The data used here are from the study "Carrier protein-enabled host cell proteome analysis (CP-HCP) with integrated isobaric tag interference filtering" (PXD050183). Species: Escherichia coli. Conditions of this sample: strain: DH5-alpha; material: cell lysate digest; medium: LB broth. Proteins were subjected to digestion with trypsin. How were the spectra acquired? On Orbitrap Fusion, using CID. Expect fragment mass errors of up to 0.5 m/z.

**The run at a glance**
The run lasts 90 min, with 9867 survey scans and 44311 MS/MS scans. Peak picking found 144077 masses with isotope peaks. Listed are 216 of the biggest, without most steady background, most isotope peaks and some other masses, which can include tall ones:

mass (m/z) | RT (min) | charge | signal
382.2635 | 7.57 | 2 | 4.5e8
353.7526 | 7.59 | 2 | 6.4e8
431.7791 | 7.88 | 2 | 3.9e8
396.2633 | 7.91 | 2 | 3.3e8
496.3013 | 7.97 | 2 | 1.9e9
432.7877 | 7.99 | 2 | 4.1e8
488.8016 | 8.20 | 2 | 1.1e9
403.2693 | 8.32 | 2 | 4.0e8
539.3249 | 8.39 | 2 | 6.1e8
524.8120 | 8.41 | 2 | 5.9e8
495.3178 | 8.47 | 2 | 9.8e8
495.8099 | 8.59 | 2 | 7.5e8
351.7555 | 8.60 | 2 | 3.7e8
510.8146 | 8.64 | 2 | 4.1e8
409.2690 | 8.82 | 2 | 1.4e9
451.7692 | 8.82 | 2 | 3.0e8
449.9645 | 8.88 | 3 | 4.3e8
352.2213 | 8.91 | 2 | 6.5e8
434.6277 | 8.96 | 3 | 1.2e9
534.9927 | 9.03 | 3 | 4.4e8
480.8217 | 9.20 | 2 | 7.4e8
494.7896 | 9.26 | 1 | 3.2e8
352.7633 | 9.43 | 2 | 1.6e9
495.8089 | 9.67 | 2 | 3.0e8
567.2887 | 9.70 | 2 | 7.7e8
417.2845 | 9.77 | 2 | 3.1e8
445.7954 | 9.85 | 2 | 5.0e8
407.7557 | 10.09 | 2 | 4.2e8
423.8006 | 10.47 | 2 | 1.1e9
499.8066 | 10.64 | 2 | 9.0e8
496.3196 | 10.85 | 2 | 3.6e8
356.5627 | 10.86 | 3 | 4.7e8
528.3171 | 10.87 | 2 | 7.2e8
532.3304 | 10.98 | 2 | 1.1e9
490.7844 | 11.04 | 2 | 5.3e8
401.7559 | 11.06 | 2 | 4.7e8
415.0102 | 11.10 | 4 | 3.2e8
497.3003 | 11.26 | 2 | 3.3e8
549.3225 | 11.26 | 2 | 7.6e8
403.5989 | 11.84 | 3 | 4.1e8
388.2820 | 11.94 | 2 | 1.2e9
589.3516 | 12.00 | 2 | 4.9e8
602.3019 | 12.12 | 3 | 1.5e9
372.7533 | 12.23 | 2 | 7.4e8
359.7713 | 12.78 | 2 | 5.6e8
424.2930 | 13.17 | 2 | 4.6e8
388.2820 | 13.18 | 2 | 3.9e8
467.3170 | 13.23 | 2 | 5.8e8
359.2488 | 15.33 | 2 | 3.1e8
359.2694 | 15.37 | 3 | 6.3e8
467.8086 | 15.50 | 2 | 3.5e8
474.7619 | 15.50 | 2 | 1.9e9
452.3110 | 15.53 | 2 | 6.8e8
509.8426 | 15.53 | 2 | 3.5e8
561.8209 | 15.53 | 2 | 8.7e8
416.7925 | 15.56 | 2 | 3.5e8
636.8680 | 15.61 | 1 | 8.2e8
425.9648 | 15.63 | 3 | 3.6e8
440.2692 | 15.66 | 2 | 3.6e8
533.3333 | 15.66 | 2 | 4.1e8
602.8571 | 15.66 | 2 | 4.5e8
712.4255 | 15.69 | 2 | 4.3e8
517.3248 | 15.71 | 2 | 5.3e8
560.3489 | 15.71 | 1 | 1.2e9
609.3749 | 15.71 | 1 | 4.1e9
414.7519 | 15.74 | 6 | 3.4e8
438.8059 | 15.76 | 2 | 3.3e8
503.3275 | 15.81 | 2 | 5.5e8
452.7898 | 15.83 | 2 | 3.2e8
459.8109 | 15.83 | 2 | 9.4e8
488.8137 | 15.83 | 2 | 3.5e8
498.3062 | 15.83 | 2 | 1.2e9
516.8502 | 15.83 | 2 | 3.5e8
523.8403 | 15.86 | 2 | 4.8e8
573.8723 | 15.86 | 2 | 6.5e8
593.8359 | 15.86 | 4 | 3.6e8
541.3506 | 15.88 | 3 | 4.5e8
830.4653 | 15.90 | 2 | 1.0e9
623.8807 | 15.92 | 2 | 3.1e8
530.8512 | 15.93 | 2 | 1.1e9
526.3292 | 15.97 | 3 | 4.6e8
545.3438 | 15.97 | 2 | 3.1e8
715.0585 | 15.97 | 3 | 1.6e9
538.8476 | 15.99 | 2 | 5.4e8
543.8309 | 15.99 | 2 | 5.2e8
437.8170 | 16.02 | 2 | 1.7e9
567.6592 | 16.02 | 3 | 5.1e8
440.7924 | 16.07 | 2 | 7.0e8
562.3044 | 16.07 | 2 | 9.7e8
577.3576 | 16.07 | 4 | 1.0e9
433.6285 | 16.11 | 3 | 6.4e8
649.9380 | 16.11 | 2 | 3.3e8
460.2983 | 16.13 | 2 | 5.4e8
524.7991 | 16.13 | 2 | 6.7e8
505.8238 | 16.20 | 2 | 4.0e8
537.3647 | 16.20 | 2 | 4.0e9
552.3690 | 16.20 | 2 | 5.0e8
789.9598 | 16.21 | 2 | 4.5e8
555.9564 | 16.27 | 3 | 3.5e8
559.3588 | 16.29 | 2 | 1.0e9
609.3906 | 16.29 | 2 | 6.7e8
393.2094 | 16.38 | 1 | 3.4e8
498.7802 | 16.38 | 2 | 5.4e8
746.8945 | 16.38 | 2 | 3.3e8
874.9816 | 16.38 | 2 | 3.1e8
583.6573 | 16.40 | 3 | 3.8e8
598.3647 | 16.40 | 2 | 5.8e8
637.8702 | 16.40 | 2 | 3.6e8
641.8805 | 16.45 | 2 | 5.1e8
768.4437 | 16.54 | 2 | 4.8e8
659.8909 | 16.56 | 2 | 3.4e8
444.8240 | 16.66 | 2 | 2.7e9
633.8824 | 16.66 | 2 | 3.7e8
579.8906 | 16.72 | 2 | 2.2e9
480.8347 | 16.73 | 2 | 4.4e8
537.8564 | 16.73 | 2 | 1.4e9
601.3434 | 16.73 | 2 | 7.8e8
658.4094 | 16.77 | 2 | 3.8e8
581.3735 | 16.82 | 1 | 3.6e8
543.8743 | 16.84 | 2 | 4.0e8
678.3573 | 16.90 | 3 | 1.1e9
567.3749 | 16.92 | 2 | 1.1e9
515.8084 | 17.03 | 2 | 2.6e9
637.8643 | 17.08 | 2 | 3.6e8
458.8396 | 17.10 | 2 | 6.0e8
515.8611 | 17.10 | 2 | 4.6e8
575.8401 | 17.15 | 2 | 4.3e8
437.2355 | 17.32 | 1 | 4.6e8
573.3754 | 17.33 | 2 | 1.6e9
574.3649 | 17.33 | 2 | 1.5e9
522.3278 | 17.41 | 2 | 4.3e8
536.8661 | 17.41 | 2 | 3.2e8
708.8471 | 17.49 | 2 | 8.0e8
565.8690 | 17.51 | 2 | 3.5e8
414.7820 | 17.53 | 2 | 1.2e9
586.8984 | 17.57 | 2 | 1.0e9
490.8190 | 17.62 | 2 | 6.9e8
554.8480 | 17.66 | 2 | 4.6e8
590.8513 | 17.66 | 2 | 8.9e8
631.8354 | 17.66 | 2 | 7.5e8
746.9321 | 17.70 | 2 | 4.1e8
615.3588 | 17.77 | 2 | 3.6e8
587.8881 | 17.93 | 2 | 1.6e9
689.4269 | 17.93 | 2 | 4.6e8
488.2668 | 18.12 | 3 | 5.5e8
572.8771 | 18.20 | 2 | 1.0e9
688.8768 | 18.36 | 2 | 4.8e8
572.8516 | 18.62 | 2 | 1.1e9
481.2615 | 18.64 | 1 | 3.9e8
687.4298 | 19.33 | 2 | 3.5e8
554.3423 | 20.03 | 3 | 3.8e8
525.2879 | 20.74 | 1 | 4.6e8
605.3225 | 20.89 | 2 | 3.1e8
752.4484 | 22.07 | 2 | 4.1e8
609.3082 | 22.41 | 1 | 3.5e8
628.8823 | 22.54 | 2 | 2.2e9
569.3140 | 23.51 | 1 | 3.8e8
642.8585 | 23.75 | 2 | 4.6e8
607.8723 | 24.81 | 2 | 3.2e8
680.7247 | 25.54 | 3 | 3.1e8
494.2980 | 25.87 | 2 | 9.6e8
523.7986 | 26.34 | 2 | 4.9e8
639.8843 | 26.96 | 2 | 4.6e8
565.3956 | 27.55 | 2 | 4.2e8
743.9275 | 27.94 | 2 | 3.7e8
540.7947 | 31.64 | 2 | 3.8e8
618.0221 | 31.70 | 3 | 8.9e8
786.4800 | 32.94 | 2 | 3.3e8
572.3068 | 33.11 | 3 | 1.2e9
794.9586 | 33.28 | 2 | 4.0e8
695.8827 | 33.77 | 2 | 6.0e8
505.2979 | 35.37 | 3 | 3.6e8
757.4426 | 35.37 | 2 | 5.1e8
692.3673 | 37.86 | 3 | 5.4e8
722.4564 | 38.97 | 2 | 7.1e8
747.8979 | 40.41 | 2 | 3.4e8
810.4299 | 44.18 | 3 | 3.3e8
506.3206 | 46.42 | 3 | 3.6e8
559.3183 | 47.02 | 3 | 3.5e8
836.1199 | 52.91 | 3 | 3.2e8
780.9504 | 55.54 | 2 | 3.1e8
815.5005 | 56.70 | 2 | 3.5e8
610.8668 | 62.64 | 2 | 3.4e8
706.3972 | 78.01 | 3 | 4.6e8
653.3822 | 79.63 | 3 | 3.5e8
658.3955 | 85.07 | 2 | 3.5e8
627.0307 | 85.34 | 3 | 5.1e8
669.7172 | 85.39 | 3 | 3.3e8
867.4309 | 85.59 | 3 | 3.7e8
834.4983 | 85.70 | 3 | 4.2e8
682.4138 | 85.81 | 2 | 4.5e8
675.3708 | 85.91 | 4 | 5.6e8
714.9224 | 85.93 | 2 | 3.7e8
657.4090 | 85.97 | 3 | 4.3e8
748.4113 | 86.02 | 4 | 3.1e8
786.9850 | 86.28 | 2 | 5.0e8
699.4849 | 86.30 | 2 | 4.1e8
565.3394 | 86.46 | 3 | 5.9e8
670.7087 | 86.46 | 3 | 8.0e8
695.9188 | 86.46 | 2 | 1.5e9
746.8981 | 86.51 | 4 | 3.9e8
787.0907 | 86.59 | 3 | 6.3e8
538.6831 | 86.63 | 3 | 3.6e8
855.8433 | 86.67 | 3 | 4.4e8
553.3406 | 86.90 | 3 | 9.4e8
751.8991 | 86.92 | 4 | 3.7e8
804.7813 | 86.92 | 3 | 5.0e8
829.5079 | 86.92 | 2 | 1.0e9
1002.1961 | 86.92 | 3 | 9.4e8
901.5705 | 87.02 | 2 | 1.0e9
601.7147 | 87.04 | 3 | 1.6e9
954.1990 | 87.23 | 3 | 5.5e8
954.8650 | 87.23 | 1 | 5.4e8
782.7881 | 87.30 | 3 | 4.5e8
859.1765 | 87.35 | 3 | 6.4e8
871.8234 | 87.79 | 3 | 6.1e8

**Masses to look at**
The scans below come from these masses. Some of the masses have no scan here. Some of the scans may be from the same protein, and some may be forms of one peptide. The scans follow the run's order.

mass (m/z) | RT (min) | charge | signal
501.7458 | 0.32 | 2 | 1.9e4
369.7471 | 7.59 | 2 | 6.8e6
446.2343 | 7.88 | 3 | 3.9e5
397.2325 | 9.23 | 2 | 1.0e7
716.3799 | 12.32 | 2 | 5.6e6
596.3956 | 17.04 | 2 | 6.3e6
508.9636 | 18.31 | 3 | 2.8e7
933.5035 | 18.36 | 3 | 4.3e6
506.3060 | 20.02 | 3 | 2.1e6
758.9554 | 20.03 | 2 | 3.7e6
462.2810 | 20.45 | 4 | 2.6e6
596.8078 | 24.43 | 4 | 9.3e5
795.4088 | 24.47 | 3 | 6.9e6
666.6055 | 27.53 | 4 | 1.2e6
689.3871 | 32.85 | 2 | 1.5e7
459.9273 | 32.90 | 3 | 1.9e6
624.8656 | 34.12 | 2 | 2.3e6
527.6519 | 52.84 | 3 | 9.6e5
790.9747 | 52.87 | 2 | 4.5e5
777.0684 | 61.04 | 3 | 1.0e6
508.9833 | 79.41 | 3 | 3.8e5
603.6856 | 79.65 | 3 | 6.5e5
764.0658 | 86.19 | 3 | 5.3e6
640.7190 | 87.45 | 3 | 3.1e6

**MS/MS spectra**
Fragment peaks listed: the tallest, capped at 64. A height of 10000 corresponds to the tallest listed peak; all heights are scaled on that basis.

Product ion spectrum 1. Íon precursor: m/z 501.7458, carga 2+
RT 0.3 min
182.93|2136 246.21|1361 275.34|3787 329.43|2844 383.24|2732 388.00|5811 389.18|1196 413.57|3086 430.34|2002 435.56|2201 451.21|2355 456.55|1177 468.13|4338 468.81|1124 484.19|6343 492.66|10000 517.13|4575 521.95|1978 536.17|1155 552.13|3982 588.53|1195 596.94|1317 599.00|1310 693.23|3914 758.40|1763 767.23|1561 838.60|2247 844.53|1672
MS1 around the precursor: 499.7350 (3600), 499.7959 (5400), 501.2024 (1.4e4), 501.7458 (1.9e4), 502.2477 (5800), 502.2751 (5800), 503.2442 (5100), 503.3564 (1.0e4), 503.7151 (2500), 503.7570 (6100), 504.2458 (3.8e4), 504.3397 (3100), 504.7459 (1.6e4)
Labelled peaks: no ion series assigned
First choice: not identified

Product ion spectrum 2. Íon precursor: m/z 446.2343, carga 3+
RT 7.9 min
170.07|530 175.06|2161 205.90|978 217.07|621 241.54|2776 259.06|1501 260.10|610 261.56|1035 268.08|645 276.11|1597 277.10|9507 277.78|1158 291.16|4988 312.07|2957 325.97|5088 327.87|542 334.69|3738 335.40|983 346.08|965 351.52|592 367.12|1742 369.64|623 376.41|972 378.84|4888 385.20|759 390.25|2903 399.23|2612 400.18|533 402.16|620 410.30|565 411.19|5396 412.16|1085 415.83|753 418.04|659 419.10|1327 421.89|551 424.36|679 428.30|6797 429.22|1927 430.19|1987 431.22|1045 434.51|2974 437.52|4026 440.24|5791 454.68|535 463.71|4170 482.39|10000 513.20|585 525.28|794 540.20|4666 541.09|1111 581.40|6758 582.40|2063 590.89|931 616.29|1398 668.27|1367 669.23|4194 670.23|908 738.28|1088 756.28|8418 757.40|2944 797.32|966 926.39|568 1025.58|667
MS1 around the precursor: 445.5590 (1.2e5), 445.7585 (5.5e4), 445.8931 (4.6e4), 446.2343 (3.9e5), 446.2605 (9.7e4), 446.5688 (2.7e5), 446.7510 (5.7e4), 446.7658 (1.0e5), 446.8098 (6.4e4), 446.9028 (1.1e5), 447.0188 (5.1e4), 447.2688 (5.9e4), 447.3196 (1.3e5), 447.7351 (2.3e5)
Labelled peaks: 175.06 [y1] | 312.07 [y2] | 411.19 [y3] | 540.20 [y4] | 669.23 [y5] | 335.40 [y5(2+)] | 756.28 [y6] | 378.84 [y6(2+)] | 428.30 [y7(2+)] | 367.12 [b1] | 241.54 [b2(2+)] | 291.16 [b3(2+)] | 668.27 [b4] | 334.69 [b4(2+)] | 797.32 [b5] | 399.23 [b5(2+)] | 926.39 [b6] | 463.71 [b6(2+)] | 1025.58 [b7] | 513.20 [b7(2+)] | 261.56 [y4-H2O(2+)] | 738.28 [y6-H2O] | 369.64 [y6-H2O(2+)] | 390.25 [b5-H2O(2+)] | 454.68 [b6-H2O(2+)] | 581.40 [b3 or b8(2+)] | 440.24 [parent-H2O(3+)] | 412.16 [y3 13C] | 541.09 [y4 13C] | 670.23 [y5 13C] | 757.40 [y6 13C]
First choice: [+229.1629]-HDVSEEVHR, 0.99
Source protein: RNA polymerase sigma factor RpoD (rpoD, P00579)

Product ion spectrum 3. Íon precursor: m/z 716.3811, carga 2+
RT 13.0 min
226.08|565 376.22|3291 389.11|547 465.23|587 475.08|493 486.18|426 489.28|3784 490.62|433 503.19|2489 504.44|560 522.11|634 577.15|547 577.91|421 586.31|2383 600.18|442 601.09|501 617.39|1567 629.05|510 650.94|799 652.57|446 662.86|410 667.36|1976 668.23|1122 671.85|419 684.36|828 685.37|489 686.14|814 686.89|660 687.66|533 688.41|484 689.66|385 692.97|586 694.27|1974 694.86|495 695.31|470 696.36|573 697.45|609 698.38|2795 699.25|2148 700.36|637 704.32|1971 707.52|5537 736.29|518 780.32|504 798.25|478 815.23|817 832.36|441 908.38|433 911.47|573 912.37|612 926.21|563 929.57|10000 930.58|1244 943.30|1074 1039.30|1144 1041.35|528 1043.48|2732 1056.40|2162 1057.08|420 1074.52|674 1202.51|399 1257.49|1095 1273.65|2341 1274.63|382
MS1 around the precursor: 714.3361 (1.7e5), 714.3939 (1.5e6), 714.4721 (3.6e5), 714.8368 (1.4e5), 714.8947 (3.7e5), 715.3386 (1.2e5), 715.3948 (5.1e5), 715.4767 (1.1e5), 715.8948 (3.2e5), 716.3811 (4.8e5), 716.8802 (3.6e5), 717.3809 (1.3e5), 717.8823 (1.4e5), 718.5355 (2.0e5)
Labelled peaks: 376.22 [y1] | 489.28 [y2] | 617.39 [y3] | 704.32 [y4] | 832.36 [y5] | 929.57 [y6] | 465.23 [y6(2+)] | 1043.48 [y7] | 586.31 [y8(2+)] | 650.94 [y9(2+)] | 389.11 [b3] | 503.19 [b4] | 600.18 [b5] | 815.23 [b7] | 943.30 [b8] | 1056.40 [b9] | 911.47 [y6-H2O] | 912.37 [y6-NH3] | 486.18 [b4-NH3] | 798.25 [b7-NH3] | 926.21 [b8-NH3] | 1039.30 [b9-NH3] | 475.08 [a4] | 707.52 [parent-H2O(2+)] | 930.58 [y6 13C]
First choice: MEQNPQSQLK[+229.1629], 0.99
Source protein: RNA polymerase sigma factor RpoD (rpoD, P00579)

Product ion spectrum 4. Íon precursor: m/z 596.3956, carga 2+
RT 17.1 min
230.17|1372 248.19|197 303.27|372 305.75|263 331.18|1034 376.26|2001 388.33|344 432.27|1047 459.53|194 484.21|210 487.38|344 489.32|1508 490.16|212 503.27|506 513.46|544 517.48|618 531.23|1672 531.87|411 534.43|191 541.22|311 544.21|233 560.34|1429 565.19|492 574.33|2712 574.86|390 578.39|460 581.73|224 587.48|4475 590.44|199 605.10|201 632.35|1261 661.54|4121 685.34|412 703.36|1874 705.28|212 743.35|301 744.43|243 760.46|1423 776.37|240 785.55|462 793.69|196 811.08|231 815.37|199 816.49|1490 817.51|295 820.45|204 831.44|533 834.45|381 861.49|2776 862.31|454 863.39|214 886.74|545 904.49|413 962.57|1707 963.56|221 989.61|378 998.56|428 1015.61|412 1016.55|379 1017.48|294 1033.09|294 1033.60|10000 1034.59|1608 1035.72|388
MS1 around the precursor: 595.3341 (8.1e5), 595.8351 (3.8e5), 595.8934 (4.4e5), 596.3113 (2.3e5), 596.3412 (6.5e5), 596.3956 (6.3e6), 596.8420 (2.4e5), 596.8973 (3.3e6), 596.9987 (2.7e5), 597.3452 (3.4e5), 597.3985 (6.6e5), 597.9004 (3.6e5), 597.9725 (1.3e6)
Labelled peaks: 376.26 [y1] | 489.32 [y2] | 560.34 [y3] | 661.54 [y4] | 760.46 [y5] | 861.49 [y6] | 331.18 [b1] | 432.27 [b2] | 531.23 [b3] | 632.35 [b4] | 703.36 [b5] | 816.49 [b6] | 685.34 [b5-H2O] | 303.27 [a1] | 503.27 [a3] | 587.48 [parent-H2O(2+)] | 490.16 [y2 13C] | 817.51 [b6 13C] | 862.31 [y6 13C]
First choice: [+229.1629]-TTVTALK[+229.1629], 0.99
Source protein: Histidinol dehydrogenase (hisD, Q8X8T3)

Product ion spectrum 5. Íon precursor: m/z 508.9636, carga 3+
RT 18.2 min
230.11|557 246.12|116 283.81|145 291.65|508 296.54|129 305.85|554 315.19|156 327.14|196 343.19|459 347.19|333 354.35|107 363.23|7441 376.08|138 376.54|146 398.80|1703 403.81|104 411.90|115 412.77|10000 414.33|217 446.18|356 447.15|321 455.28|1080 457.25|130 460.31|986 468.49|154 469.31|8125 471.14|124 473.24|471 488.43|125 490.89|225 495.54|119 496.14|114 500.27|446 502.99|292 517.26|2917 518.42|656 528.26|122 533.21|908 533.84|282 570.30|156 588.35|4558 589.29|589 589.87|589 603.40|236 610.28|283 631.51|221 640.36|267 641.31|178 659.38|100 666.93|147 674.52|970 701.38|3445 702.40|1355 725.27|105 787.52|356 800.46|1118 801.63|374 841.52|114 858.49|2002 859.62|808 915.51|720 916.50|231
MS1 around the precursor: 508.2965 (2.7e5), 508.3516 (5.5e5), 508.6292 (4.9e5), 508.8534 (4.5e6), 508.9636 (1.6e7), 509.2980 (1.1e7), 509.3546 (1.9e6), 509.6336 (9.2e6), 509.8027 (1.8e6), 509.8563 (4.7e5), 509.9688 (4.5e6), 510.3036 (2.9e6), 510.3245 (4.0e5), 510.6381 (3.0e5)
Labelled peaks: 347.19 [y3] | 460.31 [y4] | 517.26 [y5] | 588.35 [y6] | 701.38 [y7] | 800.46 [y8] | 915.51 [y9] | 473.24 [b3] | 610.28 [b4] | 363.23 [b5(2+)] | 412.77 [b6(2+)] | 469.31 [b7(2+)] | 533.21 [b9(2+)] | 589.87 [b10(2+)] | 640.36 [b11(2+)] | 500.27 [y5-NH3] | 455.28 [b3-H2O] | 518.42 [y5 13C] | 589.29 [y6 13C] | 702.40 [y7 13C] | 801.63 [y8 13C] | 916.50 [y9 13C]
First choice: [+229.1629]-AATHDVLAGLTAR, 0.99
Source protein: RNA polymerase sigma factor RpoD (rpoD, P00579)

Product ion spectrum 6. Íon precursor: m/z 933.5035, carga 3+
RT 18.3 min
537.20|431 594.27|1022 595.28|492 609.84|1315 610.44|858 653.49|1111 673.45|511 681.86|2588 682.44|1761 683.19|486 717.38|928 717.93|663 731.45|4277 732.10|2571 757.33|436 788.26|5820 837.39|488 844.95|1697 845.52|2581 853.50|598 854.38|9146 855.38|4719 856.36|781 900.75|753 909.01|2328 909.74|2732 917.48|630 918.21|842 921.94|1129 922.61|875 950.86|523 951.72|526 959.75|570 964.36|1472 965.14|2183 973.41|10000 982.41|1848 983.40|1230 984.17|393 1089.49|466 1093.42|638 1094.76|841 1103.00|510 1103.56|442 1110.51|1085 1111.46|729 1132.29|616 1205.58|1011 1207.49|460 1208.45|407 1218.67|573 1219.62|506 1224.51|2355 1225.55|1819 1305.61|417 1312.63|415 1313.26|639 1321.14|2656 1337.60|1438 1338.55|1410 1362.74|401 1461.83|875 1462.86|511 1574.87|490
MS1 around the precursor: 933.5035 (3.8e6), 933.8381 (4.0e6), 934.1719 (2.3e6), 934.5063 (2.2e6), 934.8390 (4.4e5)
Labelled peaks: 537.20 [y4] | 594.27 [y5] | 757.33 [y6] | 854.38 [y7] | 982.41 [y8] | 1110.51 [y9] | 1224.51 [y10] | 1337.60 [y11] | 1089.49 [b7] | 1218.67 [b8] | 609.84 [b8(2+)] | 1305.61 [b9] | 653.49 [b9(2+)] | 1362.74 [b10] | 681.86 [b10(2+)] | 1461.83 [b11] | 731.45 [b11(2+)] | 1574.87 [b12] | 788.26 [b12(2+)] | 844.95 [b13(2+)] | 909.01 [b14(2+)] | 973.41 [b15(2+)] | 1103.00 [b17(2+)] | 1205.58 [b19(2+)] | 1312.63 [b21(2+)] | 1093.42 [y9-NH3] | 1207.49 [y10-NH3] | 673.45 [a3] | 595.28 [y5 13C] | 983.40 [y8 13C] | 1111.46 [y9 13C] | 1208.45 [y10-NH3 13C] | 1219.62 [b8 13C] | 1225.55 [y10 13C] | 1338.55 [y11 13C] | 1462.86 [b11 13C]
First choice: [+229.1629]-GK[+229.1629]GTVSTESGVLNQQPYGFNTR, 0.99
Source protein: Peroxiredoxin OsmC (osmC, P0C0L2)

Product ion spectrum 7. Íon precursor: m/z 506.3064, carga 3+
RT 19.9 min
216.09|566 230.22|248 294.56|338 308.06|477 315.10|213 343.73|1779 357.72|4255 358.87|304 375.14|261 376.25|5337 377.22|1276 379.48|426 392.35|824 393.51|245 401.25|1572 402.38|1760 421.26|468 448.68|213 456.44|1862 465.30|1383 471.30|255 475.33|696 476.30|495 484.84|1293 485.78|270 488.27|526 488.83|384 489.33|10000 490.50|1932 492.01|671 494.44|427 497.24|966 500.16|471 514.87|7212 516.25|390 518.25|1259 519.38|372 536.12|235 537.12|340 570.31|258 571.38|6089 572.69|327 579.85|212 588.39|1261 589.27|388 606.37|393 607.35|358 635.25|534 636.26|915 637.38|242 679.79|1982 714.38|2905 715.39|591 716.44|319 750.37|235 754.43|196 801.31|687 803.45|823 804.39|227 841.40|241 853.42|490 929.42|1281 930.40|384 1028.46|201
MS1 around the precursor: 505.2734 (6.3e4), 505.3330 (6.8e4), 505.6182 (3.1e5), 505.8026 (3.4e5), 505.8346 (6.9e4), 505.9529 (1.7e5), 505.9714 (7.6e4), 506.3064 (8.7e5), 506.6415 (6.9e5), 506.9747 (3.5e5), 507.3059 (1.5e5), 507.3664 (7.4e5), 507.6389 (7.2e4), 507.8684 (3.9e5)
Labelled peaks: 376.25 [y1] | 489.33 [y2] | 588.39 [y3] | 803.45 [y5] | 402.38 [y5(2+)] | 518.25 [b3] | 714.38 [b5] | 357.72 [b5(2+)] | 801.31 [b6] | 401.25 [b6(2+)] | 929.42 [b7] | 465.30 [b7(2+)] | 1028.46 [b8] | 514.87 [b8(2+)] | 571.38 [b9(2+)] | 471.30 [y2-H2O] | 392.35 [b6-H2O(2+)] | 456.44 [b7-H2O(2+)] | 377.22 [y1 13C] | 490.50 [y2 13C] | 519.38 [b3 13C] | 589.27 [y3 13C] | 715.39 [b5 13C] | 804.39 [y5 13C] | 930.40 [b7 13C]
First choice: [+229.1629]-AGC[+57.0215]PVSQVLK[+229.1629], 0.99
Source protein: Peroxiredoxin OsmC (osmC, P0C0L2)

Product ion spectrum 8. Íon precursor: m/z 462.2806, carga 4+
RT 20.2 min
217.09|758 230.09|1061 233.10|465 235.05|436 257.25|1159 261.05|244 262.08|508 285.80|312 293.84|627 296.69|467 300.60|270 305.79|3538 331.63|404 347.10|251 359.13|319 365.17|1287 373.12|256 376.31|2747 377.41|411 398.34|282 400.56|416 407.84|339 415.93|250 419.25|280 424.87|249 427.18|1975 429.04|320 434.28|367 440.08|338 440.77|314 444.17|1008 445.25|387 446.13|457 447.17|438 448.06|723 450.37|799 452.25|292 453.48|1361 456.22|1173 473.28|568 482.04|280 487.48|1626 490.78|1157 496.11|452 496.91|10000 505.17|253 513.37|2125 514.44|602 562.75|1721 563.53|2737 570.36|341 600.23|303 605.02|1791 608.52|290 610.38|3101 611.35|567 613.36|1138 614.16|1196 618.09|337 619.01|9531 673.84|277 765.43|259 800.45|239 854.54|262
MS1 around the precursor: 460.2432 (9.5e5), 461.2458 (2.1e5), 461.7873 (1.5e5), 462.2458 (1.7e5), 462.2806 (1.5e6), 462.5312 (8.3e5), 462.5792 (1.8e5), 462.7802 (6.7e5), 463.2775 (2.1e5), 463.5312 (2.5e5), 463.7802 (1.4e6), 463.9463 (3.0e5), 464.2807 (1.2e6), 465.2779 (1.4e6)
Labelled peaks: no ion series assigned
First choice: no peptide assigned

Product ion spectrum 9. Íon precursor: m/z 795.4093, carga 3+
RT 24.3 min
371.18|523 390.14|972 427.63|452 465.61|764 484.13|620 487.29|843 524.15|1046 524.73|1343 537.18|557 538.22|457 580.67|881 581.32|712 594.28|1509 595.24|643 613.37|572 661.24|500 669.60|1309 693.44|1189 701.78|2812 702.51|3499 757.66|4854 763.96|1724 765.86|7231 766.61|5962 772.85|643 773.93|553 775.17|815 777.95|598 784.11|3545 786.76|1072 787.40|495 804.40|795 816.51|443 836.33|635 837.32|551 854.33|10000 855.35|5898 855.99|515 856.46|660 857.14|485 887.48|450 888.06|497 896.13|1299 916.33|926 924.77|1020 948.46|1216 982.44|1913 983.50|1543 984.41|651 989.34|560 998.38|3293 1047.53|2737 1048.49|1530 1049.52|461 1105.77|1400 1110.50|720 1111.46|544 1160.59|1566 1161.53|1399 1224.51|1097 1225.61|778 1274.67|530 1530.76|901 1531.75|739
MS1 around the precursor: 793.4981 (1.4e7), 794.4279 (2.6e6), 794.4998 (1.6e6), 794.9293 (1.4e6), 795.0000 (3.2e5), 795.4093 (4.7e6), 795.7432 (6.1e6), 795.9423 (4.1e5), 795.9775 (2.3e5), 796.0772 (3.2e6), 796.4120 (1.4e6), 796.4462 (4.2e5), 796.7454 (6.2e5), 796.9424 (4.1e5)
Relative to scan 6, this peptide measures about 414.28 Da lighter. Shared peaks include scan 6's y4, y5, y7, y8, y9 and y10. Moved by the same mass, divided by the ion's charge: scan 6's b8 to 804.40 (b6 here), b10 to 948.46 (b8 here), b11 to 1047.53 (b9 here), b12 to 1160.59 (b10 here), b12(2+) to 580.67 (b10(2+) here).
Labelled peaks: 390.14 [y3] | 537.18 [y4] | 594.28 [y5] | 854.33 [y7] | 427.63 [y7(2+)] | 982.44 [y8] | 1110.50 [y9] | 1224.51 [y10] | 669.60 [y11(2+)] | 487.29 [b3] | 804.40 [b6] | 948.46 [b8] | 1047.53 [b9] | 1160.59 [b10] | 580.67 [b10(2+)] | 1274.67 [b11] | 701.78 [b12(2+)] | 1530.76 [b13] | 765.86 [b13(2+)] | 896.13 [b15(2+)] | 924.77 [b16(2+)] | 998.38 [b17(2+)] | 1105.77 [b19(2+)] | 836.33 [y7-H2O] | 595.24 [y5 13C] | 1048.49 [b9 13C] | 1111.46 [y9 13C] | 1161.53 [b10 13C] | 1225.61 [y10 13C] | 1531.75 [b13 13C]
First choice: [+229.1629]-GTVSTESGVLNQQPYGFNTR, 0.99
Source protein: Peroxiredoxin OsmC (osmC, P0C0L2)

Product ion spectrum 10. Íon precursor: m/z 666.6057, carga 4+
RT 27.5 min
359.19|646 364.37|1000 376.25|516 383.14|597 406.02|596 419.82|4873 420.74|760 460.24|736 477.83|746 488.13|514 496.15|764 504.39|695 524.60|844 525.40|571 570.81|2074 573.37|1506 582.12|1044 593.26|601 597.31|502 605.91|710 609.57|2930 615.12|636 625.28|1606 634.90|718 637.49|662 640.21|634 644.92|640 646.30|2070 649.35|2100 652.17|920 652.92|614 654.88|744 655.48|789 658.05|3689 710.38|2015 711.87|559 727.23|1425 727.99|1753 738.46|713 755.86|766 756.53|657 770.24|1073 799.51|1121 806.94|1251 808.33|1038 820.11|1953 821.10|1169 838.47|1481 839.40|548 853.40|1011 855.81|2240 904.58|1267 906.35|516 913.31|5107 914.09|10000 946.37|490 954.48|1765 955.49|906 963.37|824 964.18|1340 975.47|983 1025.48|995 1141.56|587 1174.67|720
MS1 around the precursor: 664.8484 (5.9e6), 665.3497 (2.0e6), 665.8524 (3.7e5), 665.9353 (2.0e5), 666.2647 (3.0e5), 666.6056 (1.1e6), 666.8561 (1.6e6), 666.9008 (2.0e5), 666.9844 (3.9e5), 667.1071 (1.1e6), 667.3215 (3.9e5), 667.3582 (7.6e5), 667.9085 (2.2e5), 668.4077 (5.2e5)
Labelled peaks: 383.14 [y3] | 625.28 [y5] | 738.46 [y6] | 853.40 [y7] | 954.48 [y8] | 477.83 [y8(2+)] | 1025.48 [y9] | 605.91 [y11(2+)] | 808.33 [y15(2+)] | 913.31 [y17(2+)] | 609.57 [y17(3+)] | 652.17 [y18(3+)] | 460.24 [b2] | 573.37 [b3] | 710.38 [b4] | 838.47 [b5] | 419.82 [b5(2+)] | 582.12 [b9(2+)] | 727.23 [b11(2+)] | 755.86 [b12(2+)] | 820.11 [b13(2+)] | 963.37 [b16(2+)] | 806.94 [b20(3+)] | 799.51 [y15-H2O(2+)] | 904.58 [y17-H2O(2+)] | 855.81 [b14(2+) or y16-H2O(2+)] | 839.40 [b5 13C] | 955.49 [y8 13C]
First choice: [+229.1629]-VMIHQPLGGYQGQATDIEIHAR, 0.99
Source protein: ATP-dependent Clp protease proteolytic subunit (clpP, P0A6G9)

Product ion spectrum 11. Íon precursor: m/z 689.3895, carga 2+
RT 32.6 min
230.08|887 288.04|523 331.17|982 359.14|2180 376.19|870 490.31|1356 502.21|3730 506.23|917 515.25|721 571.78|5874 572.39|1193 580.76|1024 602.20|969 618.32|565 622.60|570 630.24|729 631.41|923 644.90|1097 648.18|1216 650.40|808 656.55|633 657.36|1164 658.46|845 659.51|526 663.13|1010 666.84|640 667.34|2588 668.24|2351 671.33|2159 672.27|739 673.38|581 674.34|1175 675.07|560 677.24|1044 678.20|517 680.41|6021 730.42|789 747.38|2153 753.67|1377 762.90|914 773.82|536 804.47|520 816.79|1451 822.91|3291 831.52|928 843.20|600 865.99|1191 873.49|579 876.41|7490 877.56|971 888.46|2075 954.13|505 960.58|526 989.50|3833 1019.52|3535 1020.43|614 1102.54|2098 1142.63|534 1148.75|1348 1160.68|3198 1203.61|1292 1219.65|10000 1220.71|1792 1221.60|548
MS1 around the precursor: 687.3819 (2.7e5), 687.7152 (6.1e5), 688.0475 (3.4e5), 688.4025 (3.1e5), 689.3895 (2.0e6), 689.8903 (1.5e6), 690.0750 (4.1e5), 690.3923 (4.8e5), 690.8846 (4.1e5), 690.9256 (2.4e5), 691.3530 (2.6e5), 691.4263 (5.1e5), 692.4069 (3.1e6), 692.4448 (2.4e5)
Labelled peaks: 502.21 [y4] | 631.41 [y5] | 730.42 [y6] | 831.52 [y7] | 888.46 [y8] | 1019.52 [y9] | 359.14 [b1] | 490.31 [b2] | 648.18 [b4] | 747.38 [b5] | 876.41 [b6] | 989.50 [b7] | 1102.54 [b8] | 1203.61 [b9] | 630.24 [b4-H2O] | 331.17 [a1] | 680.41 [parent-H2O(2+)] | 877.56 [b6 13C] | 1020.43 [y9 13C]
First choice: [+229.1629]-EMGTVELLTR, 0.99
Source protein: RNA polymerase sigma factor RpoD (rpoD, P00579)

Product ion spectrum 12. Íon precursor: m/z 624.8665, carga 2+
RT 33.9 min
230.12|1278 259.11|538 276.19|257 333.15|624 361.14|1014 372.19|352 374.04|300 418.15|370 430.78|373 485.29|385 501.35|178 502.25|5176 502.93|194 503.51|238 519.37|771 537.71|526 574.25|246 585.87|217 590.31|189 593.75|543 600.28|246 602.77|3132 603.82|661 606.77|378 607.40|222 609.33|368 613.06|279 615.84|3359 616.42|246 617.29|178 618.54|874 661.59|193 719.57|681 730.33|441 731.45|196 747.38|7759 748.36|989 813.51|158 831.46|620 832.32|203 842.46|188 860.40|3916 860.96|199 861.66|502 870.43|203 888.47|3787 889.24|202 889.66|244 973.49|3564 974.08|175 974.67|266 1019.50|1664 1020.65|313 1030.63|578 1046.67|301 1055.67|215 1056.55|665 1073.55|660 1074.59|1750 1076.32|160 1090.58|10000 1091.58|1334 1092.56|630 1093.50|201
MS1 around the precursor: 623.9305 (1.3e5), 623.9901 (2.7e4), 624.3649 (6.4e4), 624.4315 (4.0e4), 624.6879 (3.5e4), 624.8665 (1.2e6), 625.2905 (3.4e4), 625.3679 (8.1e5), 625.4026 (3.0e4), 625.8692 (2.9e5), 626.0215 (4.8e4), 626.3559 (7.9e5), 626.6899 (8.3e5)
Relative to scan 11, the neutral mass is about 129.05 Da lighter. Recurring here: scan 11's y4, y7 and y8. Moved by the same mass: that scan's b2 to 361.14 (b1 here), b4 to 519.37 (b3 here), b6 to 747.38 (b5 here), b7 to 860.40 (b6 here), b8 to 973.49 (b7 here).
Labelled peaks: 276.19 [y2] | 502.25 [y4] | 831.46 [y7] | 888.47 [y8] | 361.14 [b1] | 418.15 [b2] | 519.37 [b3] | 747.38 [b5] | 860.40 [b6] | 973.49 [b7] | 1074.59 [b8] | 259.11 [y2-NH3] | 372.19 [y3-NH3] | 485.29 [y4-NH3] | 870.43 [y8-H2O] | 600.28 [b4-H2O] | 842.46 [b6-H2O] | 1056.55 [b8-H2O] | 333.15 [a1] | 615.84 [parent-H2O(2+)] | 748.36 [b5 13C] | 832.32 [y7 13C]
First choice: [+229.1629]-MGTVELLTR, 0.99
Source protein: RNA polymerase sigma factor RpoD (rpoD, P00579)

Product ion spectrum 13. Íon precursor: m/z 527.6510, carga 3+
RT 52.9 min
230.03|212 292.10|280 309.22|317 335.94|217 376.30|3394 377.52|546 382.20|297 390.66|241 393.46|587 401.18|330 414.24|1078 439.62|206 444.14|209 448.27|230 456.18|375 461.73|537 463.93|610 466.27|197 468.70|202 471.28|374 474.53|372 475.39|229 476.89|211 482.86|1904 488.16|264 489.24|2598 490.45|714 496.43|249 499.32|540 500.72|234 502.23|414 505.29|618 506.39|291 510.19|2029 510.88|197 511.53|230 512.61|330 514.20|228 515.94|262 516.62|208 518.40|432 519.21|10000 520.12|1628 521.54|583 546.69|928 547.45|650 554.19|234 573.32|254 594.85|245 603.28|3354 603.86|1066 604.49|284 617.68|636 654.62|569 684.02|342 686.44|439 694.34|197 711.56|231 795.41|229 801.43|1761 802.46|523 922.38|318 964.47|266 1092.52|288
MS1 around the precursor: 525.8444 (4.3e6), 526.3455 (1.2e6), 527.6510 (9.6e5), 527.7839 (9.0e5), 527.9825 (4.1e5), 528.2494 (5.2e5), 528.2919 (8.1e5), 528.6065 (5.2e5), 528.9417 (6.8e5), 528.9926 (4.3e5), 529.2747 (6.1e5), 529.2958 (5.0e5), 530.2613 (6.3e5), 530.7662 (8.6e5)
Labelled peaks: 376.30 [y1] | 489.24 [y2] | 448.27 [y5(2+)] | 573.32 [b3] | 686.44 [b4] | 801.43 [b5] | 964.47 [b6] | 482.86 [b6(2+)] | 1092.52 [b7] | 603.28 [b8(2+)] | 546.69 [b7(2+) or y7-H2O(2+)] | 802.46 [b5 13C]
First choice: [+229.1629]-EITLDYQLK[+229.1629], 0.99
Source protein: Peroxiredoxin OsmC (osmC, P0C0L2)

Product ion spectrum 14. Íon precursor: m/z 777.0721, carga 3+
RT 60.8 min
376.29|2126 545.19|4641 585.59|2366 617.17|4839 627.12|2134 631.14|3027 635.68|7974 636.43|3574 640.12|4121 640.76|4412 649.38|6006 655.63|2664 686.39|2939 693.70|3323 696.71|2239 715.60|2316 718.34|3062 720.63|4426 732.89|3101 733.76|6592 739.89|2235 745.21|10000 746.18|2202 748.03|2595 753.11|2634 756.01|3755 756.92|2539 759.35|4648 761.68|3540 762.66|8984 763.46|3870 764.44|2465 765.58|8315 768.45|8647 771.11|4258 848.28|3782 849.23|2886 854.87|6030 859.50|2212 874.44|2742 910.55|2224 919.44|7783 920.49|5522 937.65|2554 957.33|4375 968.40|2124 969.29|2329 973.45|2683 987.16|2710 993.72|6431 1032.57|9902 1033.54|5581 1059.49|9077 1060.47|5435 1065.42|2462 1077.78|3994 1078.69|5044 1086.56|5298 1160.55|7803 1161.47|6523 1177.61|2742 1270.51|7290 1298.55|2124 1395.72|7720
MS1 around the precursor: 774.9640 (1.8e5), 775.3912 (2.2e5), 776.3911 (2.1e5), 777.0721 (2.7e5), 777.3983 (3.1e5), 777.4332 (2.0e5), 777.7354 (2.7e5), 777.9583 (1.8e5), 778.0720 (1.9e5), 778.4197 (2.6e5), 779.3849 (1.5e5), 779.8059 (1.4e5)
Labelled peaks: 545.19 [y4] | 874.44 [y7] | 1059.49 [y9] | 1160.55 [y10] | 649.38 [y11(2+)] | 848.28 [b5] | 919.44 [b6] | 1032.57 [b7] | 585.59 [b8(2+)] | 635.68 [b9(2+)] | 957.33 [b15(2+)] | 771.11 [parent-H2O(3+)] | 920.49 [b6 13C] | 1033.54 [b7 13C] | 1060.47 [y9 13C] | 1161.47 [y10 13C]
First choice: [+229.1629]-MNELMALHTGQSLEQIER, 0.98
Source protein: ATP-dependent Clp protease proteolytic subunit (clpP, P0A6G9)

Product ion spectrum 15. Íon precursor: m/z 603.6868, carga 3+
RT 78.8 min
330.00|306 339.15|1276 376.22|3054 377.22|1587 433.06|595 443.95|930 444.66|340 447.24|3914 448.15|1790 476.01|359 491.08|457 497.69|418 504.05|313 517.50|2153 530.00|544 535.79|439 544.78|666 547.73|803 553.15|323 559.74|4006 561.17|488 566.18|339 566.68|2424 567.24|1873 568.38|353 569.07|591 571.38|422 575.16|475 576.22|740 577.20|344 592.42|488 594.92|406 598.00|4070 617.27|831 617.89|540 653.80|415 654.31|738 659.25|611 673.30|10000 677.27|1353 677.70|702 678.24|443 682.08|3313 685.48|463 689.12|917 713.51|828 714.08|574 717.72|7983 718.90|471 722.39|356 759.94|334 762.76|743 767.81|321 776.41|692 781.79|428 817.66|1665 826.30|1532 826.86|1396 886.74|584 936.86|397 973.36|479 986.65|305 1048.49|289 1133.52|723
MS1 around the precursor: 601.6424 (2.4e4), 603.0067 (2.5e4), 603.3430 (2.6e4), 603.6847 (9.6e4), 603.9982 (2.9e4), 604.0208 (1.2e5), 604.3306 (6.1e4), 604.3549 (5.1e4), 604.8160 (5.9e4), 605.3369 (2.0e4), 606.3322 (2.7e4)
Labelled peaks: 376.22 [y1] | 447.24 [y2] | 576.22 [y3] | 677.27 [y4] | 339.15 [y4(2+)] | 776.41 [y5] | 497.69 [y7(2+)] | 443.95 [b7(2+)] | 517.50 [b8(2+)] | 566.68 [b9(2+)] | 617.27 [b10(2+)] | 682.08 [b11(2+)] | 717.72 [b12(2+)] | 598.00 [parent-H2O(3+)] | 577.20 [y3 13C]
First choice: [+229.1629]-IFGPGNAFVTEAK[+229.1629], 0.99
Source protein: Histidinol dehydrogenase (hisD, Q8X8T3)

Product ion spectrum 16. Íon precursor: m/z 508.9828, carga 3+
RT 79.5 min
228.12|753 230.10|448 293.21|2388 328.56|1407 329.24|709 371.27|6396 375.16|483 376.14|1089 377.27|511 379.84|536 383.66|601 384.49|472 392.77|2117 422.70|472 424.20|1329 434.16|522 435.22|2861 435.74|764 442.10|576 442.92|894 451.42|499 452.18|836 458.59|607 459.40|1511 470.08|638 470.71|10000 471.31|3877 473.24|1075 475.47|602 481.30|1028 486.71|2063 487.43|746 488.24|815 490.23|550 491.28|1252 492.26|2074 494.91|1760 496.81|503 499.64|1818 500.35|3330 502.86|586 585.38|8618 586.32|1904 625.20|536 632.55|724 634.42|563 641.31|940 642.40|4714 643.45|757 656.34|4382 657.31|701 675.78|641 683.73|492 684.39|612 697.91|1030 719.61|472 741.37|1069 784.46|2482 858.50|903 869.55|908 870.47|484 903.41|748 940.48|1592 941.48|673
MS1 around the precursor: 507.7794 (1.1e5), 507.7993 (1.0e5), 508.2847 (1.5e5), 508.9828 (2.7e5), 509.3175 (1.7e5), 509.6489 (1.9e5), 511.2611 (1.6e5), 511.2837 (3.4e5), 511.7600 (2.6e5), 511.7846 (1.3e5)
Labelled peaks: 375.16 [y3] | 488.24 [y4] | 585.38 [y5] | 293.21 [y5(2+)] | 656.34 [y6] | 328.56 [y6(2+)] | 784.46 [y7] | 392.77 [y7(2+)] | 642.40 [b4] | 741.37 [b5] | 371.27 [b5(2+)] | 869.55 [b6] | 435.22 [b6(2+)] | 940.48 [b7] | 470.71 [b7(2+)] | 632.55 [b10(2+)] | 586.32 [y5 13C] | 643.45 [b4 13C] | 657.31 [y6 13C] | 870.47 [b6 13C] | 941.48 [b7 13C]
First choice: [+229.1629]-GLIEVQAPILSR, 0.99
Source protein: Aspartate--ammonia ligase (asnA, P63624)

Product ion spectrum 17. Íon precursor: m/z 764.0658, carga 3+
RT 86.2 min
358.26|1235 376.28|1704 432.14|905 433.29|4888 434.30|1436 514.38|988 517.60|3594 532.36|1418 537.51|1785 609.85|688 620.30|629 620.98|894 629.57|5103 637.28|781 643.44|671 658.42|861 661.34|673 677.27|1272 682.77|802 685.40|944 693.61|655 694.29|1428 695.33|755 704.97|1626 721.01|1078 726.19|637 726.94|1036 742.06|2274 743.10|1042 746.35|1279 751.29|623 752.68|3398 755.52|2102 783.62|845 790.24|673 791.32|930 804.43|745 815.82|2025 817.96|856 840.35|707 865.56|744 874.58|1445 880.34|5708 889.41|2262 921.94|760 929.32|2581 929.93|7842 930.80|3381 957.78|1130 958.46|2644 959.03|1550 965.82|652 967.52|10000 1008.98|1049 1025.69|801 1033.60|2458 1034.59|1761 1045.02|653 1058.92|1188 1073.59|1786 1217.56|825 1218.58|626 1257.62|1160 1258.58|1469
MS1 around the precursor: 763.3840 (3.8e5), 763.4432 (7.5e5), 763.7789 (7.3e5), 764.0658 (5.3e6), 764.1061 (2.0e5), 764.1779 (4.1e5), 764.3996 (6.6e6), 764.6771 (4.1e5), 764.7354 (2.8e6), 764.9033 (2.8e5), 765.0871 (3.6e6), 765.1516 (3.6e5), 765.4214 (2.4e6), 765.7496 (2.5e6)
Labelled peaks: 376.28 [y1] | 433.29 [y2] | 532.36 [y3] | 661.34 [y4] | 694.29 [b10(2+)] | 815.82 [b12(2+)] | 880.34 [b13(2+)] | 929.93 [b14(2+)] | 358.26 [y1-H2O] | 514.38 [y3-H2O] | 643.44 [y4-H2O] | 889.41 [b6-H2O] | 685.40 [b10-H2O(2+)] | 742.06 [b11-H2O(2+)] | 957.78 [y15(2+) or b15(2+)]
First choice: [+229.1629]-FGIDMNTDYTLEEVGK[+229.1629], 0.90
Source protein: RNA polymerase sigma factor RpoD (rpoD, P00579)

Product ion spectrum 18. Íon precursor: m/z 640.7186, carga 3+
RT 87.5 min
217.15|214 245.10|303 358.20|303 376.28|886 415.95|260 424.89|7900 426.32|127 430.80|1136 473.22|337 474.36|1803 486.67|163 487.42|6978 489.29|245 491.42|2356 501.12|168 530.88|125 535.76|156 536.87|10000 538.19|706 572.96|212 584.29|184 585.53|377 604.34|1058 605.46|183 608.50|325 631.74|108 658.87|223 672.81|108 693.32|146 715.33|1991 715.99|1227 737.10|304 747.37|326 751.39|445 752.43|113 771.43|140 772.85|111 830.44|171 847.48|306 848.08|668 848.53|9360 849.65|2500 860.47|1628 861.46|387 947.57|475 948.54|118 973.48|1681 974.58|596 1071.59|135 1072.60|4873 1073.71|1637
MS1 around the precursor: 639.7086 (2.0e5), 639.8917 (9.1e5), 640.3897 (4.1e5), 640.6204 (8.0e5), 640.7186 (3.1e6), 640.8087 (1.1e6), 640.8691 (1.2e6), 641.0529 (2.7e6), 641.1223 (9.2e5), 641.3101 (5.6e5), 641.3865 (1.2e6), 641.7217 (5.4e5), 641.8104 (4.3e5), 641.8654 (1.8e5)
Labelled peaks: 376.28 [y1] | 491.42 [y2] | 604.34 [y3] | 751.39 [y4] | 848.53 [y5] | 424.89 [y5(2+)] | 947.57 [y6] | 474.36 [y6(2+)] | 737.10 [y11(2+)] | 747.37 [b5] | 860.47 [b6] | 430.80 [b6(2+)] | 973.48 [b7] | 487.42 [b7(2+)] | 1072.60 [b8] | 536.87 [b8(2+)] | 585.53 [b9(2+)] | 658.87 [b10(2+)] | 715.33 [b11(2+)] | 358.20 [y1-H2O] | 473.22 [y2-H2O] | 605.46 [y3 13C] | 752.43 [y4 13C] | 849.65 [y5 13C] | 861.46 [b6 13C] | 948.54 [y6 13C] | 974.58 [b7 13C] | 1073.71 [b8 13C]
First choice: [+229.1629]-MSADLLIVPFIDK[+229.1629], 0.99
Source protein: Universal stress protein D (uspD, P0AAB8)

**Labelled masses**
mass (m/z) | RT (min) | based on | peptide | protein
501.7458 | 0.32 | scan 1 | unlabelled | -
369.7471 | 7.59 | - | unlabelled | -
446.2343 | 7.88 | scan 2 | [+229.1629]-HDVSEEVHR | rpoD
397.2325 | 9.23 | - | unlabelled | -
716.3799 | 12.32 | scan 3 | MEQNPQSQLK[+229.1629] | rpoD
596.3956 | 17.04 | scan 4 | [+229.1629]-TTVTALK[+229.1629] | hisD
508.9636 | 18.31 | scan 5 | [+229.1629]-AATHDVLAGLTAR | rpoD
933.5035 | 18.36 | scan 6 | [+229.1629]-GK[+229.1629]GTVSTESGVLNQQPYGFNTR | osmC
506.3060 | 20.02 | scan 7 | [+229.1629]-AGC[+57.0215]PVSQVLK[+229.1629] | osmC
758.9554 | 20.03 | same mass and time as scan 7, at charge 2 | [+229.1629]-AGC[+57.0215]PVSQVLK[+229.1629] | osmC
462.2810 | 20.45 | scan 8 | unlabelled | -
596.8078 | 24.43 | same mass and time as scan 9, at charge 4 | [+229.1629]-GTVSTESGVLNQQPYGFNTR | osmC
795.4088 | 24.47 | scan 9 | [+229.1629]-GTVSTESGVLNQQPYGFNTR | osmC
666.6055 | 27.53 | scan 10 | [+229.1629]-VMIHQPLGGYQGQATDIEIHAR | clpP
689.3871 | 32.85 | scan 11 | [+229.1629]-EMGTVELLTR | rpoD
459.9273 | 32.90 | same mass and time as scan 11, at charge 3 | [+229.1629]-EMGTVELLTR | rpoD
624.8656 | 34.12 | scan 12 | [+229.1629]-MGTVELLTR | rpoD
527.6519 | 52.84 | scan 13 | [+229.1629]-EITLDYQLK[+229.1629] | osmC
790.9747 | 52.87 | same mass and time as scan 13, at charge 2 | [+229.1629]-EITLDYQLK[+229.1629] | osmC
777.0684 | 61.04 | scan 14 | [+229.1629]-MNELMALHTGQSLEQIER | clpP
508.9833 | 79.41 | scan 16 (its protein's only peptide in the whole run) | [+229.1629]-GLIEVQAPILSR | asnA (rests on one peptide)
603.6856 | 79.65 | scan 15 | [+229.1629]-IFGPGNAFVTEAK[+229.1629] | hisD
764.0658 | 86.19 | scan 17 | [+229.1629]-FGIDMNTDYTLEEVGK[+229.1629] | rpoD
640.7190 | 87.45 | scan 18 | [+229.1629]-MSADLLIVPFIDK[+229.1629] | uspD

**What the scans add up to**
- Scans 2, 3, 5, 11, 12 and 17: 6 peptides of RNA polymerase sigma factor RpoD (rpoD, P00579). These scans cover residues 1-10, 104-113, 331-339, 542-554 and 563-578 of its 613 residues.
- Scans 4 and 15: 2 peptides of Histidinol dehydrogenase (hisD, Q8X8T3). These scans cover residues 61-67 and 206-218 of its 434 residues.
- Scans 6, 7, 9 and 13: 4 peptides of Peroxiredoxin OsmC (osmC, P0C0L2). These scans cover residues 18-39, 123-132 and 134-142 of its 143 residues.
- Scans 10 and 14: 2 peptides of ATP-dependent Clp protease proteolytic subunit (clpP, P0A6G9). These scans cover residues 133-154 and 163-180 of its 207 residues.